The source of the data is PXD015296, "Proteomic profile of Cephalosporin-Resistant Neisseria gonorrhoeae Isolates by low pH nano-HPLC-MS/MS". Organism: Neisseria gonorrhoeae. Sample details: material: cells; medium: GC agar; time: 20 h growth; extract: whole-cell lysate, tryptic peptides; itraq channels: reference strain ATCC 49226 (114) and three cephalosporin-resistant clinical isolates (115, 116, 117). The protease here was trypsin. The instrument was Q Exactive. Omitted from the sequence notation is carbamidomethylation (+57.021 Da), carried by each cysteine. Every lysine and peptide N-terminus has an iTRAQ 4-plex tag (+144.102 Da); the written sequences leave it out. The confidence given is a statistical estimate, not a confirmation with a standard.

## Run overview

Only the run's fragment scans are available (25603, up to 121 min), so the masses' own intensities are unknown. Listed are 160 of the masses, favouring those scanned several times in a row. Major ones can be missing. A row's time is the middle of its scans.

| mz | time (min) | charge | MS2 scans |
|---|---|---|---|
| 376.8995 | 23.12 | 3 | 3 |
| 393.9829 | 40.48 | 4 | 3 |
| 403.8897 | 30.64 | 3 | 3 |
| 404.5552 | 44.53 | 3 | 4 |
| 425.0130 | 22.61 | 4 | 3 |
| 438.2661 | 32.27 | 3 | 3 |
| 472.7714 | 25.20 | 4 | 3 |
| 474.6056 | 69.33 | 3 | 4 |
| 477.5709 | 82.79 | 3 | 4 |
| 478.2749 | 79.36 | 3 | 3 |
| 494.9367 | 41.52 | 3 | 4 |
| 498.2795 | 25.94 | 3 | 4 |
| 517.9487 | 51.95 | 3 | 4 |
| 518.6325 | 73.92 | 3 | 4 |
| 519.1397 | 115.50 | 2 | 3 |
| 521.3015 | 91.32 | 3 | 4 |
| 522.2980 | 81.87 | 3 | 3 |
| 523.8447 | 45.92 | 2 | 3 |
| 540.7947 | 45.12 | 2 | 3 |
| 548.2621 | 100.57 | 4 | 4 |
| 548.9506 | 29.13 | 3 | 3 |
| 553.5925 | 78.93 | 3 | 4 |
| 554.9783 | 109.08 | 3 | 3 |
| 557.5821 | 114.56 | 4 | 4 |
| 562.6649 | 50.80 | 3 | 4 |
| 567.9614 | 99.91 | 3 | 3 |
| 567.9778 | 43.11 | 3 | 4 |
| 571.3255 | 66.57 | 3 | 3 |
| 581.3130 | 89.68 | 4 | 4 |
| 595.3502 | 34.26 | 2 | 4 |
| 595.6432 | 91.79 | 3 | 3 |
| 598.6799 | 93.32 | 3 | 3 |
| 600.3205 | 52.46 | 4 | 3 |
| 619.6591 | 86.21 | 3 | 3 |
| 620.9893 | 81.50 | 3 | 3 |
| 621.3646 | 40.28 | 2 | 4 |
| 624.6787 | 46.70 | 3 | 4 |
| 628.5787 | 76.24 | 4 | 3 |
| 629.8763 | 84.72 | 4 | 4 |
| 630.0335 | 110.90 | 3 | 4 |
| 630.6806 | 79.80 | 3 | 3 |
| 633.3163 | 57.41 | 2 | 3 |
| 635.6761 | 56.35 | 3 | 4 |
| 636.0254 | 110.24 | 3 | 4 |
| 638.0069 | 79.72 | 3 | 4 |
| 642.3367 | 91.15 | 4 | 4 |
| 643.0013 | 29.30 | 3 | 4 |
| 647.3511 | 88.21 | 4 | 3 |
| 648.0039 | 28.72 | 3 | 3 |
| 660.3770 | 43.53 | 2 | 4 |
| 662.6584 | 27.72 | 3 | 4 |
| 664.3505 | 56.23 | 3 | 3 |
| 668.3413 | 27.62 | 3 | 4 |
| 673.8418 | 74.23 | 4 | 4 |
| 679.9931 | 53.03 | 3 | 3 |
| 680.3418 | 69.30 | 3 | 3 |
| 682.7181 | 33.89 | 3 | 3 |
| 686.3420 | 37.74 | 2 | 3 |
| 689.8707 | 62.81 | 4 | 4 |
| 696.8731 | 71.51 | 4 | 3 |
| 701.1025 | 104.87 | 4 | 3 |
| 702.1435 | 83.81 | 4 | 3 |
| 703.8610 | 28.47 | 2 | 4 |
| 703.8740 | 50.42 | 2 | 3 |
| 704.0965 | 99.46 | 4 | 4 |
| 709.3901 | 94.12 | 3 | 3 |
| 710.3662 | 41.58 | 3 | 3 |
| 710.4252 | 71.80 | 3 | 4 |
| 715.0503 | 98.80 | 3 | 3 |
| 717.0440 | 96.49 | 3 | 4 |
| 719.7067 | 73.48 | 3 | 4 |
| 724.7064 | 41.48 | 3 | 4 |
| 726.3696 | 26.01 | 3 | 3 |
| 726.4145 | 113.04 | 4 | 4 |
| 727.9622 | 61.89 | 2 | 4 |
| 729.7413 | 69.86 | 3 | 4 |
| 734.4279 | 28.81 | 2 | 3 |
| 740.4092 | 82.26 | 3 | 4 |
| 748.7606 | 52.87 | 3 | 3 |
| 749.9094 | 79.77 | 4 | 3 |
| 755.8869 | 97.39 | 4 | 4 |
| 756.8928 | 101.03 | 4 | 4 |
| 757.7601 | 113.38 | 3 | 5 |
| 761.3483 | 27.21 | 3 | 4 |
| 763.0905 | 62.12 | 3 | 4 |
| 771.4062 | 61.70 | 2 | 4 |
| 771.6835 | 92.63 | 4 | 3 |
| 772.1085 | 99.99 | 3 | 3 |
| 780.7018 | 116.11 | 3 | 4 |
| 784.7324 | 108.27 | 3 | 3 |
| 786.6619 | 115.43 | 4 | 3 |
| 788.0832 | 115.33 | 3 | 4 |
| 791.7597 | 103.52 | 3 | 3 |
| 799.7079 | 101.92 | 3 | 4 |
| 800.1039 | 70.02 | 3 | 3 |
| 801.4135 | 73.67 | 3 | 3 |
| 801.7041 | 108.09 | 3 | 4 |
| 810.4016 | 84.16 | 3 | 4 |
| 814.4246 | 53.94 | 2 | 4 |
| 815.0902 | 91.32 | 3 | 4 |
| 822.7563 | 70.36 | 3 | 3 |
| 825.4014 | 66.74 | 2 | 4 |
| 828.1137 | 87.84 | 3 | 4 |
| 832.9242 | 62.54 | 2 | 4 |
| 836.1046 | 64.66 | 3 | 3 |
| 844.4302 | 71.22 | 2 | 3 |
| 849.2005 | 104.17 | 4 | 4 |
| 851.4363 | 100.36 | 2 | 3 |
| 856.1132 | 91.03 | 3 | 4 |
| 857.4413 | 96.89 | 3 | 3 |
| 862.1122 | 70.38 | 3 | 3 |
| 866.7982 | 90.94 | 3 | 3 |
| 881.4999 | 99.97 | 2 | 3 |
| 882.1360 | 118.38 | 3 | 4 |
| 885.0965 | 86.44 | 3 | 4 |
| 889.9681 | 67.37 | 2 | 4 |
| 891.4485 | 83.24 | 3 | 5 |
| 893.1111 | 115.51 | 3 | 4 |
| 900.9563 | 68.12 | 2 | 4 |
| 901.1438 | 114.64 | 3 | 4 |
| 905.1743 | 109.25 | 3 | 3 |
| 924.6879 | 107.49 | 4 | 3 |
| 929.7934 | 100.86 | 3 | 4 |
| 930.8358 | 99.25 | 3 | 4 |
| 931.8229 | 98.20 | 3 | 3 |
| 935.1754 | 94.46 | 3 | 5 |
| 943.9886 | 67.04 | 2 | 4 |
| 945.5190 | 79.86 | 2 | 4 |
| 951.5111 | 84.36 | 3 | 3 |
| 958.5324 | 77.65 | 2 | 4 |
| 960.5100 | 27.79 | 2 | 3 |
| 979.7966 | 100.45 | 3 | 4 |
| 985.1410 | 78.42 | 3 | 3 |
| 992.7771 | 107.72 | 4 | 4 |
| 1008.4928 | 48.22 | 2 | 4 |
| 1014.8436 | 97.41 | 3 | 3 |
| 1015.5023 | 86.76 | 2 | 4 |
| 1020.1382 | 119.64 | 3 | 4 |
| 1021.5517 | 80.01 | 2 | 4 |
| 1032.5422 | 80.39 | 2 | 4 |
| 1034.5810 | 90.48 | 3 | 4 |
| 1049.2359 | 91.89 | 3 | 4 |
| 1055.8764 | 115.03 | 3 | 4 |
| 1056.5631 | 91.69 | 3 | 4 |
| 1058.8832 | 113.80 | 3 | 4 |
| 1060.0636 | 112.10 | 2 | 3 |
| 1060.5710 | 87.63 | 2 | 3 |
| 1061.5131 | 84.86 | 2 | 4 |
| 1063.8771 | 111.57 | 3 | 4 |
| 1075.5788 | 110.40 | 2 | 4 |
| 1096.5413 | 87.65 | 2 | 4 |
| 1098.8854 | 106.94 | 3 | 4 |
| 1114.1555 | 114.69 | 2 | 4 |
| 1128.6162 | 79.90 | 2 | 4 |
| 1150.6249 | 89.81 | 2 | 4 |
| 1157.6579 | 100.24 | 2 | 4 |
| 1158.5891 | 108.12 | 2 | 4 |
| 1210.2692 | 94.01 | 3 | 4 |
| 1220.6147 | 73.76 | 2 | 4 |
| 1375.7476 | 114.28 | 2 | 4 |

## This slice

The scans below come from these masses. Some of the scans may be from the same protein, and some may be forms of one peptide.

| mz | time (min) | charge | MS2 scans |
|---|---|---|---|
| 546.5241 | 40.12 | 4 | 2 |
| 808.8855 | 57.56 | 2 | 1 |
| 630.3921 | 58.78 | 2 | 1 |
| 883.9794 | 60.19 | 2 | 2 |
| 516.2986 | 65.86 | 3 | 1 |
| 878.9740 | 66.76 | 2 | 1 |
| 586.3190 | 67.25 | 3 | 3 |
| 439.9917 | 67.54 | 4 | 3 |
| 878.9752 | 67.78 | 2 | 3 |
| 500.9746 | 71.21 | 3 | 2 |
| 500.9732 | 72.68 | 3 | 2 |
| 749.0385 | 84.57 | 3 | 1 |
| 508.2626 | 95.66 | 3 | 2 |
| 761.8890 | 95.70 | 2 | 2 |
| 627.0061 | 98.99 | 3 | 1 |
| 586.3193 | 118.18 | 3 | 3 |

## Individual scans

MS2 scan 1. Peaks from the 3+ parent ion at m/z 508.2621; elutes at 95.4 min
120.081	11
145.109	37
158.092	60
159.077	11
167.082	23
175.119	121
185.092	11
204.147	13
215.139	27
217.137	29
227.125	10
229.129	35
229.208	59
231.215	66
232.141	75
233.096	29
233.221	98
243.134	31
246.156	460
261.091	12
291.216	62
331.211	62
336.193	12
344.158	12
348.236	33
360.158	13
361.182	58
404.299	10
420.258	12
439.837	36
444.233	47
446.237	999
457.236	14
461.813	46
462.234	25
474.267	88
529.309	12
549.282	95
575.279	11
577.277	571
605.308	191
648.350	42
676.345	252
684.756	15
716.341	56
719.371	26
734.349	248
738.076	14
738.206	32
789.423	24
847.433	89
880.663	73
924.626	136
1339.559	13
Matched peaks: tag ion (145.109), y1-NH3 (158.092), y1 (175.119), a1 (204.147), internal IE-CO (215.139), y2-NH3 (229.129), b1 (232.141), internal EM-CO (233.096), internal IE (243.134), y2 (246.156), internal EM (261.091), b2 (331.211), y3-NH3 (344.158), internal MLD (360.158), y3 (361.182), b3 (446.237), y4-NH3 (457.236), y4 (474.267), a4 (549.282), b4 (577.277), y5 (605.308), a5 (648.350), b5 (676.345), y6-H2O (716.341), y6 (734.349), b6 (789.423), y7 (847.433)
Proposed peptide: SVDMVIEMLDAR, probability 99%
Protein: Ribosome biogenesis GTPase A (ylqF, A0A1D3HWI7)

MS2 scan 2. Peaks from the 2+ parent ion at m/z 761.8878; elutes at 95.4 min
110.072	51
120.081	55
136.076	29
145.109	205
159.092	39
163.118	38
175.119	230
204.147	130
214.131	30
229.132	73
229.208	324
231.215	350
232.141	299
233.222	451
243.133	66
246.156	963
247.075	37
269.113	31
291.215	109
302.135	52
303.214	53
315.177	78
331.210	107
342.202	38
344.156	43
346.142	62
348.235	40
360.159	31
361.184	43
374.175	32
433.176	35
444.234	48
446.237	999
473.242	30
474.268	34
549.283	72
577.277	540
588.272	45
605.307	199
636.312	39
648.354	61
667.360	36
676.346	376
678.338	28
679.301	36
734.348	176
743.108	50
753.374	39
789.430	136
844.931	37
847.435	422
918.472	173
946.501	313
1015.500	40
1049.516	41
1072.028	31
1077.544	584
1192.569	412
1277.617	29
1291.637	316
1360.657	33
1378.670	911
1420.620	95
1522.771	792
Same neutral mass as scan 1, at another charge and at about the same time. Shared peaks include that scan's b6, y1, y2, y3, y4, y5, y6 and y7.
Matched peaks: tag ion (145.109), y1 (175.119), a1 (204.147), y2-NH3 (229.132), b1 (232.141), internal IE (243.133), y2 (246.156), internal DM (247.075), a2 (303.214), b2 (331.210), internal VIE (342.202), y3-NH3 (344.156), internal VDM (346.142), internal MLD (360.159), y3 (361.184), internal IEM (374.175), b3 (446.237), internal MVIE (473.242), y4 (474.268), a4 (549.283), b4 (577.277), y5 (605.307), a5 (648.354), b5 (676.346), y6 (734.348), parent-NH3++ (753.374), b6 (789.430), y7 (847.435), b7 (918.472), y8 (946.501), b8 (1049.516), y9 (1077.544), y10 (1192.569), b10 (1277.617), y11 (1291.637), parent (1522.771)
Proposed peptide: SVDMVIEMLDAR, probability 99%
Protein: Ribosome biogenesis GTPase A (ylqF, A0A1D3HWI7)

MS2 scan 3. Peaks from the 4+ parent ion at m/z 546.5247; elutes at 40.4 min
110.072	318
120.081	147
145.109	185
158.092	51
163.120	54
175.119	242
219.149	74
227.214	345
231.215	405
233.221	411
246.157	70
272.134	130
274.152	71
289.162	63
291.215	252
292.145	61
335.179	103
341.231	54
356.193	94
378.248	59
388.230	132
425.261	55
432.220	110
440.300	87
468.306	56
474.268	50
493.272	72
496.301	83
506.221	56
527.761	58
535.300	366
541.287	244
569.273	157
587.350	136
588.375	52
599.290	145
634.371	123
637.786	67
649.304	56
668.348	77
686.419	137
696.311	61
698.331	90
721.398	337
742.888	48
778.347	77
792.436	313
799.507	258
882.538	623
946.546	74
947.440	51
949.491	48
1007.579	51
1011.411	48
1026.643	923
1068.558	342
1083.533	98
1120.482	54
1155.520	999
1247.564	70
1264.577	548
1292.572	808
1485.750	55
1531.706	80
Matched peaks: imm(H) (110.072), imm(F) (120.081), tag ion (145.109), y1-NH3 (158.092), y1 (175.119), a1 (246.157), y2-NH3 (272.134), b1 (274.152), y2 (289.162), y3 (388.230), b3 (432.220), y4 (535.300), a4 (541.287), b4 (569.273), b15+++ (599.290), y5 (634.371), b10-H2O++ (637.786), b5 (698.331), y6 (721.398), y7 (792.436), b9 (1155.520), a10 (1264.577), b10 (1292.572), y13 (1485.750), b13-H2O (1531.706)
Proposed peptide: ETGHEADRDHVASVFVNR, probability 99%
Protein: Endolytic murein transglycosylase (mltG, A0A1D3IZ65)
Apparently also in the isolation window: M[+15.9949]LVLTPTR, 2+, precursor 545.83. Ions: y4 (474.268), y5 (587.350), y6 (686.419), y7 (799.507)

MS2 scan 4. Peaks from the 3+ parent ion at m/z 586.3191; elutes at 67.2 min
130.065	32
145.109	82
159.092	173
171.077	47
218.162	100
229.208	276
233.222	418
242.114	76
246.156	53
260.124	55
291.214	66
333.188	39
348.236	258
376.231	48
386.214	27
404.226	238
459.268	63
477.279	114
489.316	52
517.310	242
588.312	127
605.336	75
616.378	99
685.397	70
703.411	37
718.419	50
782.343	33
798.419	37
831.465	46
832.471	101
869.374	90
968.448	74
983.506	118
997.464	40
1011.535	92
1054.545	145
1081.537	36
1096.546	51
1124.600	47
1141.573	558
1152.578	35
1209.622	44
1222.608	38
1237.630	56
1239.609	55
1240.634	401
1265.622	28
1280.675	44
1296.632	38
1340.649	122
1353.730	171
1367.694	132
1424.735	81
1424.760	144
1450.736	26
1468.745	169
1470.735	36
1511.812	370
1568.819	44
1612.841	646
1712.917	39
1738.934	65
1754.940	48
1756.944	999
Matched peaks: none made
Proposed peptide: no confident match

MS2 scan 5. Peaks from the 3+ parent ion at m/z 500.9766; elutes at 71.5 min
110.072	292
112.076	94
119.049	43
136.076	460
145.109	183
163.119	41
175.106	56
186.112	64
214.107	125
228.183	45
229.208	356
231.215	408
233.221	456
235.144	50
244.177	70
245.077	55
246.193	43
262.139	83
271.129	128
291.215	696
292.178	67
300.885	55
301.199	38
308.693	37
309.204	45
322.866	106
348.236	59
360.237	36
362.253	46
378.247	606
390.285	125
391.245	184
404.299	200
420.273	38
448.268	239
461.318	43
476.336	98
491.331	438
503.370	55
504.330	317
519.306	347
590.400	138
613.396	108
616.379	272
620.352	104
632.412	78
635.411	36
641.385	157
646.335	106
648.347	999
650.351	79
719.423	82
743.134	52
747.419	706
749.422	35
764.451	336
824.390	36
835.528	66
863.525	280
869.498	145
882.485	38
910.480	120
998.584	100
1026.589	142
Matched peaks: imm(H) (110.072), tag ion (145.109), b1 (244.177), y1 (291.215), b2 (391.245), y2 (404.299), a3 (476.336), y3 (503.370), b3 (504.330), a4 (613.396), y4 (632.412), b4 (641.385), b6 (869.498)
Proposed peptide: VFLHIDEVIK, probability 90%
Protein: DNA topoisomerase 4 subunit A (parC, P48374)

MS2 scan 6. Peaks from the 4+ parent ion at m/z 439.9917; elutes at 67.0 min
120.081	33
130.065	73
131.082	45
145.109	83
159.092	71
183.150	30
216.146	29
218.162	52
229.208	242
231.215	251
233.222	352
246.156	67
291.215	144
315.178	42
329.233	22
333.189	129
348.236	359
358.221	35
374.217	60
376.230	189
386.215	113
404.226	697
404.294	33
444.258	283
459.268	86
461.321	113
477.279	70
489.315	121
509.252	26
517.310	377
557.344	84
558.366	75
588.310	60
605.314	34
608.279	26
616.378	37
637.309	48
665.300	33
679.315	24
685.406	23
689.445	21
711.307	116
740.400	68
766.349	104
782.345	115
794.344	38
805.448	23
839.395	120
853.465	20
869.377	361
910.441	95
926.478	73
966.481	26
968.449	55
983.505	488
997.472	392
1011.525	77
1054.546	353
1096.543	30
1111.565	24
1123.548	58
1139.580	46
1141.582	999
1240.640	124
Matched peaks: tag ion (145.109), imm(W) (159.092), a1 (218.162), b1 (246.156), y1 (291.215), b2-H2O (315.178), b2 (333.189), y2 (348.236), a3 (376.230), b3-H2O (386.215), b3 (404.226), a4 (489.315), b4 (517.310), b5 (616.378), b6-H2O (685.406), y5 (740.400), y6 (926.478), y7-NH3 (966.481), y7 (983.505), y8 (1054.546), y9 (1141.582), y10 (1240.640)
Proposed peptide: TSALVSAGWLQEGK with a sodium ion in place of a proton (+21.982 Da); the site is not settled, probability 90%
Protein: Major outer membrane protein P.IB (porB, P18195)

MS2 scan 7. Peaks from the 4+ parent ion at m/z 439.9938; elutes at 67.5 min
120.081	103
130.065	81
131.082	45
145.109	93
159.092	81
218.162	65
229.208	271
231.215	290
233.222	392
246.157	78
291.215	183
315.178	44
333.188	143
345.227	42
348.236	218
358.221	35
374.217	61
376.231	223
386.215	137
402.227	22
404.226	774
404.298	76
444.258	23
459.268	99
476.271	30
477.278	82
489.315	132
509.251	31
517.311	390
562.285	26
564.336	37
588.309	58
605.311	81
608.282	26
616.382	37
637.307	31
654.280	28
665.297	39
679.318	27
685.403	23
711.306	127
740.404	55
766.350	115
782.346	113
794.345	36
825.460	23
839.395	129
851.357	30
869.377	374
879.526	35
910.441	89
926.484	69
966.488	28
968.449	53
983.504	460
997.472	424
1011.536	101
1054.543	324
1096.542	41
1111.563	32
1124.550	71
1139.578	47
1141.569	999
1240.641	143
The same precursor as scan 6. Recurring here: that scan's y1, y2, y5, y6, y7, y8, y9 and y10.
Matched peaks: tag ion (145.109), imm(W) (159.092), a1 (218.162), b1 (246.157), y1 (291.215), b2-H2O (315.178), b2 (333.188), y2 (348.236), a3 (376.231), b3-H2O (386.215), b3 (404.226), a4 (489.315), b4 (517.311), y9-H2O++ (562.285), b5 (616.382), b6-H2O (685.403), y5 (740.404), y6 (926.484), y7 (983.504), y8 (1054.543), y9-NH3 (1124.550), y9 (1141.569), y10 (1240.641)
Proposed peptide: TSALVSAGWLQEGK with a sodium ion in place of a proton (+21.982 Da); the site is not settled, probability 90%
Protein: Major outer membrane protein P.IB (porB, P18195)

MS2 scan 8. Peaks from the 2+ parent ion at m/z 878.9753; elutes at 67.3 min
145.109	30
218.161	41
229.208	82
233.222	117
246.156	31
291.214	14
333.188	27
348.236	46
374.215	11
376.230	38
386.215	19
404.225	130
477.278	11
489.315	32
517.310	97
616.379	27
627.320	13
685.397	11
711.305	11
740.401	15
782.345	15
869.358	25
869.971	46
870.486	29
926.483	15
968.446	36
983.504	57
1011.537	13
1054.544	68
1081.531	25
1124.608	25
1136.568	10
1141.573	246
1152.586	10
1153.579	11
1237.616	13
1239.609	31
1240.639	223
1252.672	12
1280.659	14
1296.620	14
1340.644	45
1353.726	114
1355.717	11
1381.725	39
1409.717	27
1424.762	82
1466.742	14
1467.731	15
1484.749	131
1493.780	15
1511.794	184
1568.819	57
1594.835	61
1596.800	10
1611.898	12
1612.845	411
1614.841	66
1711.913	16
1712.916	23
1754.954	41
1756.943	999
Same neutral mass and time as scan 6, whose b5, y2, y5, y6, y7, y8, y9 and y10 are here too. So it is probably the same peptide, though this scan can't settle it alone.
Matched peaks: none made
Proposed peptide: no reliable match

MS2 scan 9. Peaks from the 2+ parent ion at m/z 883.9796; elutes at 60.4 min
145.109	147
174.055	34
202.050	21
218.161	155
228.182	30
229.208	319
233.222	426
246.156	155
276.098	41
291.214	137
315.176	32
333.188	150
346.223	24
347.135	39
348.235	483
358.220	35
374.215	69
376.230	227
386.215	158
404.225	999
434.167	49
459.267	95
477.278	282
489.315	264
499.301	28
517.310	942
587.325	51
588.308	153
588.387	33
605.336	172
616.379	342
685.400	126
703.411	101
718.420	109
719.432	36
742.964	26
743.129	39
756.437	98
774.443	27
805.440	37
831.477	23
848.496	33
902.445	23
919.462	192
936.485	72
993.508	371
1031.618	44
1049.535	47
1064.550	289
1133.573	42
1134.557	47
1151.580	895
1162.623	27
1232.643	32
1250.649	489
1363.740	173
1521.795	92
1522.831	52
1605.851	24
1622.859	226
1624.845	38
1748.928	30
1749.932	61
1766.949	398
Relative to scan 7, the neutral mass is about 10.00 Da heavier. Recurring here: that scan's b1, b2, b3, b4, b5, y1 and y2. Shifted by that mass: scan 7's y6 to 936.485, y7 to 993.508, y8 to 1064.550, y9 to 1151.580, y10 to 1250.649.
Matched peaks: tag ion (145.109), a1 (218.161), b1 (246.156), internal GW[+31.9898] (276.098), y1 (291.214), b2-H2O (315.176), b2 (333.188), internal AGW[+31.9898] (347.135), y2 (348.235), a3 (376.230), b3-H2O (386.215), b3 (404.225), internal SAGW[+31.9898] (434.167), y3-H2O (459.267), y3 (477.278), a4 (489.315), b4-H2O (499.301), b4 (517.310), y4-H2O (587.325), y4-NH3 (588.308), a5 (588.387), y4 (605.336), b5 (616.379), b6-H2O (685.400), b6 (703.411), y5 (718.420), b7-H2O (756.437), b7 (774.443), b8 (831.477), y6-NH3 (919.462), y6 (936.485), y7 (993.508), b9 (1049.535), y8 (1064.550), y9-H2O (1133.573), y9-NH3 (1134.557), y9 (1151.580), b10 (1162.623), y10-H2O (1232.643), y10 (1250.649), y11 (1363.740), y13 (1521.795), parent (1766.949)
Proposed peptide: TSALVSAGW[+31.9898]LQEGK, probability 90%
Protein: Major outer membrane protein P.IB (porB, P18195)

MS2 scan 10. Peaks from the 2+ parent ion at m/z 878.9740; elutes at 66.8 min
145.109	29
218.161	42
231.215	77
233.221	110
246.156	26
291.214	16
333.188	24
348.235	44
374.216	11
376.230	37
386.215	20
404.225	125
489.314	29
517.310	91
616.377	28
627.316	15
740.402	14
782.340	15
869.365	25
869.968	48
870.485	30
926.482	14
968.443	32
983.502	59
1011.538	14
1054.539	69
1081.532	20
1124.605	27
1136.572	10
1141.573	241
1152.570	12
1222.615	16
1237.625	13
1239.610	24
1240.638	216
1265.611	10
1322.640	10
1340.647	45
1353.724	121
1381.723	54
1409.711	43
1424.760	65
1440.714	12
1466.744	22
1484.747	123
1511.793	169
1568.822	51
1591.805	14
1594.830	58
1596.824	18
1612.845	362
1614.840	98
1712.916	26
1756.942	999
The same neutral mass as scan 6, in a different charge state and at about the same time. Recurring here: that scan's y1, y2, y5, y6, y7, y8, y9 and y10.
Matched peaks: tag ion (145.109), a1 (218.161), b1 (246.156), y1 (291.214), b2 (333.188), y2 (348.235), a3 (376.230), b3-H2O (386.215), b3 (404.225), a4 (489.314), b4 (517.310), b5 (616.377), y4 (627.316), y5 (740.402), parent-H2O++ (869.968), y6 (926.482), y7 (983.502), y8 (1054.539), y9 (1141.573), y10 (1240.638), y11 (1353.724), a12 (1381.723), b12 (1409.711), y12 (1424.760), b13 (1466.744), y13 (1511.793), parent (1756.942)
Proposed peptide: TSALVSAGWLQEGK plus a sodium ion in place of a proton (+21.982 Da), site not determined, probability 90%
Protein: Major outer membrane protein P.IB (porB, P18195)

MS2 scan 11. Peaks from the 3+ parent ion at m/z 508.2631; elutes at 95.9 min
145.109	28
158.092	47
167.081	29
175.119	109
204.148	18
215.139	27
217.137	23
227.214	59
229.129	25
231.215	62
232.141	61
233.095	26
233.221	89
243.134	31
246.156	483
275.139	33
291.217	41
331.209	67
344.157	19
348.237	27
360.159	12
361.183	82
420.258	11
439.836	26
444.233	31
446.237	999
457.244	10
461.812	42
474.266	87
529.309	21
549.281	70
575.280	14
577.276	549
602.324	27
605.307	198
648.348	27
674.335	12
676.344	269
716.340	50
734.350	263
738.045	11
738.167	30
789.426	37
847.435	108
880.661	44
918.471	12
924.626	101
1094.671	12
Same precursor as scan 1. The peaks in common include that scan's b6, y1, y2, y3, y4, y5, y6 and y7.
Matched peaks: tag ion (145.109), y1-NH3 (158.092), y1 (175.119), a1 (204.148), internal IE-CO (215.139), y2-NH3 (229.129), b1 (232.141), internal IE (243.134), y2 (246.156), b2 (331.209), y3-NH3 (344.157), internal MLD (360.159), y3 (361.183), b3 (446.237), y4-NH3 (457.244), y4 (474.266), a4 (549.281), b4 (577.276), y5 (605.307), a5 (648.348), b5 (676.344), y6-H2O (716.340), y6 (734.350), b6 (789.426), y7 (847.435), b7 (918.471)
Proposed peptide: SVDMVIEMLDAR, probability 99%
Protein: Ribosome biogenesis GTPase A (ylqF, A0A1D3HWI7)

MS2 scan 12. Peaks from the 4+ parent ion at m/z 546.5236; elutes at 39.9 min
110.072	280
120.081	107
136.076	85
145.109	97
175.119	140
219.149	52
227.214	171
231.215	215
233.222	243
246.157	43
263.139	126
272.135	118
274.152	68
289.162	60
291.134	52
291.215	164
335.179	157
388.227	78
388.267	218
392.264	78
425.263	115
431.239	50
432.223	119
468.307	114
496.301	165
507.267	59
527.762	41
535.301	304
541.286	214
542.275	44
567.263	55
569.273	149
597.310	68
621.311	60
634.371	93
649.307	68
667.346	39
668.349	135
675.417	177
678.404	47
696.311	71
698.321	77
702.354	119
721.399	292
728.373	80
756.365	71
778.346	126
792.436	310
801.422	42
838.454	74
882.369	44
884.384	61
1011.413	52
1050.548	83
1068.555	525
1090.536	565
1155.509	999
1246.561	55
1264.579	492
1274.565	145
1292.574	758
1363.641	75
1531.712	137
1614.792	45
The same precursor as scan 3. Shared peaks include that scan's b10, y1, y2, y3, y4, y5, y6 and y7.
Matched peaks: imm(H) (110.072), imm(F) (120.081), tag ion (145.109), y1 (175.119), a1 (246.157), y2-NH3 (272.135), b1 (274.152), y2 (289.162), y3 (388.227), b3 (432.223), y4 (535.301), a4 (541.286), parent-NH3++++ (542.275), b4 (569.273), y5 (634.371), b11++ (696.311), b5 (698.321), y6 (721.399), y7 (792.436), b7 (884.384), b9 (1155.509), a10 (1264.579), b10-H2O (1274.565), b10 (1292.574), b13-H2O (1531.712), y14 (1614.792)
Proposed peptide: ETGHEADRDHVASVFVNR, probability 99%
Protein: Endolytic murein transglycosylase (mltG, A0A1D3IZ65)

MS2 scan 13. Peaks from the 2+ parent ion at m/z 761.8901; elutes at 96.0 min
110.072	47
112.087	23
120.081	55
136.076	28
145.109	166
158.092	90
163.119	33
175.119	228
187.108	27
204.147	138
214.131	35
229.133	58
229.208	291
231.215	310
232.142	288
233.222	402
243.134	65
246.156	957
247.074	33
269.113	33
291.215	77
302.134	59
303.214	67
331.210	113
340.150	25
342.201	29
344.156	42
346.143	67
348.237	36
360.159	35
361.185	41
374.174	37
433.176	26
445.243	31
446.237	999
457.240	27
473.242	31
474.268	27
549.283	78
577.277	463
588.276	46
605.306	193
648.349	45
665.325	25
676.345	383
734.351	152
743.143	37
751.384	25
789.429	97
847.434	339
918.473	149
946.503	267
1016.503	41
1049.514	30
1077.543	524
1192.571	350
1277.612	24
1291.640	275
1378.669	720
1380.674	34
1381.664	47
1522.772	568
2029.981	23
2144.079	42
Same neutral mass as scan 1, at another charge. Recurring here: scan 1's b6, y1, y2, y3, y4, y5, y6 and y7.
Matched peaks: imm(R-NH3) (112.087), tag ion (145.109), y1-NH3 (158.092), y1 (175.119), a1 (204.147), y2-NH3 (229.133), b1 (232.142), internal IE (243.134), y2 (246.156), internal DM (247.074), a2 (303.214), b2 (331.210), internal VIE (342.201), y3-NH3 (344.156), internal VDM (346.143), internal MLD (360.159), y3 (361.185), internal IEM (374.174), b3 (446.237), y4-NH3 (457.240), internal MVIE (473.242), y4 (474.268), a4 (549.283), b4 (577.277), y5-NH3 (588.276), y5 (605.306), a5 (648.349), b5 (676.345), y6 (734.351), b6 (789.429), y7 (847.434), b7 (918.473), y8 (946.503), b8 (1049.514), y9 (1077.543), y10 (1192.571), y11 (1291.640), parent (1522.772)
Proposed peptide: SVDMVIEMLDAR, probability 99%
Protein: Ribosome biogenesis GTPase A (ylqF, A0A1D3HWI7)

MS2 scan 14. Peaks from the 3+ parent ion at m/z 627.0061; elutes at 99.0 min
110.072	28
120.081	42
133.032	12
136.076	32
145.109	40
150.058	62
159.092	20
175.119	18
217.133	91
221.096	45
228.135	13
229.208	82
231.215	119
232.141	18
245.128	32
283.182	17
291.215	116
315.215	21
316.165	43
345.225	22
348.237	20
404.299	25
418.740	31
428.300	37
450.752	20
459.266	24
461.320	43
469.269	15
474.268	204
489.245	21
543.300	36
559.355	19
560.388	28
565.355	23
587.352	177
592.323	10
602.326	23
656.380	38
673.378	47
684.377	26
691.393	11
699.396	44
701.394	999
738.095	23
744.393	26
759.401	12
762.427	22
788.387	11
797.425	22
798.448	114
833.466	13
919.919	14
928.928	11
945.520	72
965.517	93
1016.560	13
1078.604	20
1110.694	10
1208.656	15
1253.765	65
Matched peaks: tag ion (145.109), imm(W) (159.092), y1 (291.215), b3 (489.245), b4 (602.326), b6 (744.393)
Proposed peptide: ESQIAALLEGWNMK selected as M+1, probability 35% / something unlisted, probability 65%
Protein: 6-carboxy-5,6,7,8-tetrahydropterin synthase (WHOF_00143, A0AB74EAD3), if the peptide is right

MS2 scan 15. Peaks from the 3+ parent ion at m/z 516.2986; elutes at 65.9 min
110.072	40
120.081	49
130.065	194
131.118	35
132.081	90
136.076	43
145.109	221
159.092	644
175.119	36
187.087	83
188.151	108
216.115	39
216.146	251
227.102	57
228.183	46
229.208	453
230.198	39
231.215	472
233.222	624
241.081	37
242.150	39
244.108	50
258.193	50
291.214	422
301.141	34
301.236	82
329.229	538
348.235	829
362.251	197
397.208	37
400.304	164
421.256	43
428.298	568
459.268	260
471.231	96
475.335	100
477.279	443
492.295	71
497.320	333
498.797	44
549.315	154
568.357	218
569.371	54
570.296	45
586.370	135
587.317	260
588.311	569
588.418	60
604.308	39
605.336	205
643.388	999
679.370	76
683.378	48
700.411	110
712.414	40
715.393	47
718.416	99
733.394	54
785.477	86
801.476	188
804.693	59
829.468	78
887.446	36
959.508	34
Relative to scan 9, this peptide measures about 220.07 Da lighter. Shared peaks include scan 9's y1, y2, y3, y4 and y5. Moved by the same mass: scan 9's b9 to 829.468 (b7 here).
Matched peaks: tag ion (145.109), imm(W) (159.092), a1 (188.151), internal GW-CO (216.115), b1 (216.146), internal LQ (242.150), internal GW (244.108), y1 (291.214), a2 (301.236), b2 (329.229), y2 (348.235), a3 (400.304), b3 (428.298), y3-H2O (459.268), y3 (477.279), b4-H2O (497.320), b5-H2O (568.357), b5 (586.370), y4-NH3 (588.311), y4 (605.336), b6 (643.388), y5-H2O (700.411), y5 (718.416), a7 (801.476), b7 (829.468)
Proposed peptide: ALVSAGWLQEGK, probability 99%
Protein: Major outer membrane protein P.IB (porB, P18195)

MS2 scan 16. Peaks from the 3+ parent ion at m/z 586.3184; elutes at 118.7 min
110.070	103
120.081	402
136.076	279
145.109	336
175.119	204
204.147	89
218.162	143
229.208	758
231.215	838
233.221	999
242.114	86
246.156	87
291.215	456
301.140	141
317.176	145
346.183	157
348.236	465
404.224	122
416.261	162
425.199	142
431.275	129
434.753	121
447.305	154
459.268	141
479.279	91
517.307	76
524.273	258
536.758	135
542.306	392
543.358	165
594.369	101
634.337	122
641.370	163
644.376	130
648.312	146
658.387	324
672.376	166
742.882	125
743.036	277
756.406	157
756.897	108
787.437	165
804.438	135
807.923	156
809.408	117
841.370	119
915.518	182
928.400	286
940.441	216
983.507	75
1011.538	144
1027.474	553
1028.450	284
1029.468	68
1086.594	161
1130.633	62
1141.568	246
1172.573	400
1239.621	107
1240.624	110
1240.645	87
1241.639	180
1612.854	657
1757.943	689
Matched peaks: tag ion (145.109), a1 (218.162), b1 (246.156), y1 (291.215), y2 (348.236), b3 (404.224), b4 (517.307), y13++ (756.406), y7 (983.507), b10 (1130.633), y9 (1141.568), y10 (1240.645)
Proposed peptide: TSALVSAGWLQEGK + a sodium ion in place of a proton (+21.982 Da) (site open), probability 40% / something unlisted, probability 60%
Protein: Major outer membrane protein P.IB (porB, P18195), if the peptide is right

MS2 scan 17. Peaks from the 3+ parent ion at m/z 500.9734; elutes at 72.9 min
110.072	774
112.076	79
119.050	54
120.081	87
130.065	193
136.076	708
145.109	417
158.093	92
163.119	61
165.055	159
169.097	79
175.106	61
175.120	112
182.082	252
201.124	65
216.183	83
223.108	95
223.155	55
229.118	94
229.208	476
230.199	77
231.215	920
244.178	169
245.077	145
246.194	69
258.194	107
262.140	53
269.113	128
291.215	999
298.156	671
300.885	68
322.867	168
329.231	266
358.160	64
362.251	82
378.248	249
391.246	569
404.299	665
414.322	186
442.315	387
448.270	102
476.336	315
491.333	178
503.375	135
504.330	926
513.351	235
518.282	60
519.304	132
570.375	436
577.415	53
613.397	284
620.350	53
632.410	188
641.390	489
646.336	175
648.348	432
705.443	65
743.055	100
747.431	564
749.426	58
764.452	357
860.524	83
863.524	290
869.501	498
The same precursor as scan 5. Recurring here: scan 5's b1, b2, b3, b4, b6, y1, y2 and y4.
Matched peaks: imm(H) (110.072), imm(F) (120.081), tag ion (145.109), internal ID-CO (201.124), a1 (216.183), internal ID (229.118), b1 (244.178), internal DE (245.077), y1 (291.215), internal IDE (358.160), b2 (391.246), y2 (404.299), a3 (476.336), b3 (504.330), a4 (613.397), y4 (632.410), b4 (641.390), y5 (747.431), y6 (860.524), b6 (869.501)
Proposed peptide: VFLHIDEVIK, probability 99%
Protein: DNA topoisomerase 4 subunit A (parC, P48374)

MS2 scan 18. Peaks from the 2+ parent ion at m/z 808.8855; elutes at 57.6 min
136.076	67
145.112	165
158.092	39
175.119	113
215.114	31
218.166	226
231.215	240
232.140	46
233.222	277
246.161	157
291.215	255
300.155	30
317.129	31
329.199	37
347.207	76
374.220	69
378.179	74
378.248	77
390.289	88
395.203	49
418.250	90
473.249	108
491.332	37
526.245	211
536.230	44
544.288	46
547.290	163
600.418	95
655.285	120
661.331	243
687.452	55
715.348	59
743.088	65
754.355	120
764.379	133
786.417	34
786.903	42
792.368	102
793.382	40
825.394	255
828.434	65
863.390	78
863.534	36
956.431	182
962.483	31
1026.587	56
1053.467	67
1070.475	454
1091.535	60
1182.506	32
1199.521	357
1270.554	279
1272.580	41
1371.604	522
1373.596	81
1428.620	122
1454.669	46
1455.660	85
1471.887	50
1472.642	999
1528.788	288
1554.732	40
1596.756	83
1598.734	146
Matched peaks: imm(Y) (136.076), y1-NH3 (158.092), y1 (175.119), y2-NH3 (215.114), a1 (218.166), y2 (232.140), b1 (246.161), internal AVE (300.155), internal NMA (317.129), b2-H2O (329.199), b2 (347.207), y3-NH3 (378.179), y3 (395.203), y4 (526.245), b4 (547.290), y5 (655.285), b5 (661.331), y6 (754.355), b6 (792.368), y7 (825.394), y8 (956.431), b8 (962.483), y9 (1070.475), y10-NH3 (1182.506), y10 (1199.521), y11 (1270.554), y12 (1371.604)
Proposed peptide: TTAENMAVEMYGR, probability 90%
Protein: 6-carboxy-5,6,7,8-tetrahydropterin synthase (WHOF_00143, A0AB74EAD3)

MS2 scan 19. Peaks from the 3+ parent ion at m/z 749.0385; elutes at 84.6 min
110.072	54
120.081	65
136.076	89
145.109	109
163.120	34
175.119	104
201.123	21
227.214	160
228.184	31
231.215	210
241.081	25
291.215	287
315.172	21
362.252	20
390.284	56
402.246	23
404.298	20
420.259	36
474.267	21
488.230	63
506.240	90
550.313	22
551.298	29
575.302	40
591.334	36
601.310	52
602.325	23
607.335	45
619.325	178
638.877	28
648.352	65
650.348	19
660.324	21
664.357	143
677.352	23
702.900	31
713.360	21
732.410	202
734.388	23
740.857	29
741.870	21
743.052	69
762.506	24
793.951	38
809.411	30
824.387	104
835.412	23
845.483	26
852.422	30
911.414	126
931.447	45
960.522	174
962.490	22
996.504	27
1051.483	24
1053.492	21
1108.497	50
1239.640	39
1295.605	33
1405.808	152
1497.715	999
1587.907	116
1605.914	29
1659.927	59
Matched peaks: tag ion (145.109), y1 (291.215), y2 (390.284), b3-H2O (488.230), b3 (506.240), y3 (550.313), a4 (591.334), b4-H2O (601.310), y4 (607.335), b4 (619.325), y5 (664.357), b5 (732.410), y6 (824.387), y7 (911.414), b7 (960.522), y9-CH4SO (1051.483), y10-CH4SO (1108.497)
Proposed peptide: METLLLDIGGM[+15.9949]SCGGCVK, probability 99%
Protein: Copper chaperone CopZ (copZ, A0A1D3IFR9)

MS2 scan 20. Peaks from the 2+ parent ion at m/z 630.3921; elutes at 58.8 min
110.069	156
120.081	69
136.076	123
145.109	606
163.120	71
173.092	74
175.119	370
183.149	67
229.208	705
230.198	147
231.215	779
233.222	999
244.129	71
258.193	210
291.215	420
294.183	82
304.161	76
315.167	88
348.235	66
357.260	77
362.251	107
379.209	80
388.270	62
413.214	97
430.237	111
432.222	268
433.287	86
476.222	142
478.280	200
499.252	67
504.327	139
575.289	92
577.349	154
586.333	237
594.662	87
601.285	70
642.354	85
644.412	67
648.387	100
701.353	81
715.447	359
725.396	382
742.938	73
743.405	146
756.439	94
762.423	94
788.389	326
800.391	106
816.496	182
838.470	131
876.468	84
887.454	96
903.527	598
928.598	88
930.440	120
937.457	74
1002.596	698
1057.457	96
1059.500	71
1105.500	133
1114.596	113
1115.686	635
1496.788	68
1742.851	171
Matched peaks: tag ion (145.109), y1 (175.119), a1 (230.198), b1 (258.193), b2 (357.260), y6 (644.412), y7 (715.447), b7-H2O (756.439), y8 (816.496), y9 (903.527), y10 (1002.596)
Proposed peptide: IVSTASAVVLR, probability 99%
Protein: Major outer membrane protein P.IB (porB, P18195)

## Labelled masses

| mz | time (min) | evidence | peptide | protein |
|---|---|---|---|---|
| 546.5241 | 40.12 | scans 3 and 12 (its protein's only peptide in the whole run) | ETGHEADRDHVASVFVNR | mltG (rests on one peptide) |
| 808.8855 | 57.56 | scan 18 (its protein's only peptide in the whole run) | TTAENMAVEMYGR | 6-carboxy-5,6,7,8-tetrahydropterin synthase (A0AB74EAD3) (rests on one peptide) |
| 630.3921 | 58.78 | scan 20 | IVSTASAVVLR | porB |
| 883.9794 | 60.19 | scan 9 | TSALVSAGW[+31.9898]LQEGK | porB |
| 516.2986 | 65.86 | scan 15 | ALVSAGWLQEGK | porB |
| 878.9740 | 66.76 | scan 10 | TSALVSAGWLQEGK, carrying a sodium ion in place of a proton (+21.982 Da) at an undetermined site | porB |
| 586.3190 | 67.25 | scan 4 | unassigned | - |
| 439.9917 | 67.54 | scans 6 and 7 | TSALVSAGWLQEGK with a sodium ion in place of a proton (+21.982 Da); the site is not settled | porB |
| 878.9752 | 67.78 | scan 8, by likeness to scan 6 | TSALVSAGWLQEGK plus a sodium ion in place of a proton (+21.982 Da), site not determined | porB |
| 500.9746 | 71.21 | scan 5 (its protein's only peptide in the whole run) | VFLHIDEVIK | parC (rests on one peptide) |
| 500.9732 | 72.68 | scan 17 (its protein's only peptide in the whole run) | VFLHIDEVIK | parC (rests on one peptide) |
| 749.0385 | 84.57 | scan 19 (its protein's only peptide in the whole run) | METLLLDIGGM[+15.9949]SCGGCVK | copZ (rests on one peptide) |
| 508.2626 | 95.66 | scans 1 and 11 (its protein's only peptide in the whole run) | SVDMVIEMLDAR | ylqF (rests on one peptide) |
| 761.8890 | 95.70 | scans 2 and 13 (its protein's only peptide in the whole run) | SVDMVIEMLDAR | ylqF (rests on one peptide) |
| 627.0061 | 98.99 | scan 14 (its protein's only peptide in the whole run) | ESQIAALLEGWNMK selected as M+1 (only a guess) | 6-carboxy-5,6,7,8-tetrahydropterin synthase (A0AB74EAD3), if the peptide is right (rests on one peptide) |
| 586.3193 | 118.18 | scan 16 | TSALVSAGWLQEGK with a sodium ion in place of a proton (+21.982 Da) (unlocalised) (only a guess) | porB, if the peptide is right |

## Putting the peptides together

- Scans 6, 7, 9, 10, 15 and 20: 3 peptides of Major outer membrane protein P.IB (porB, P18195). These scans cover residues 317-330 and 335-345 of its 348 residues. Scan 16 may belong here too.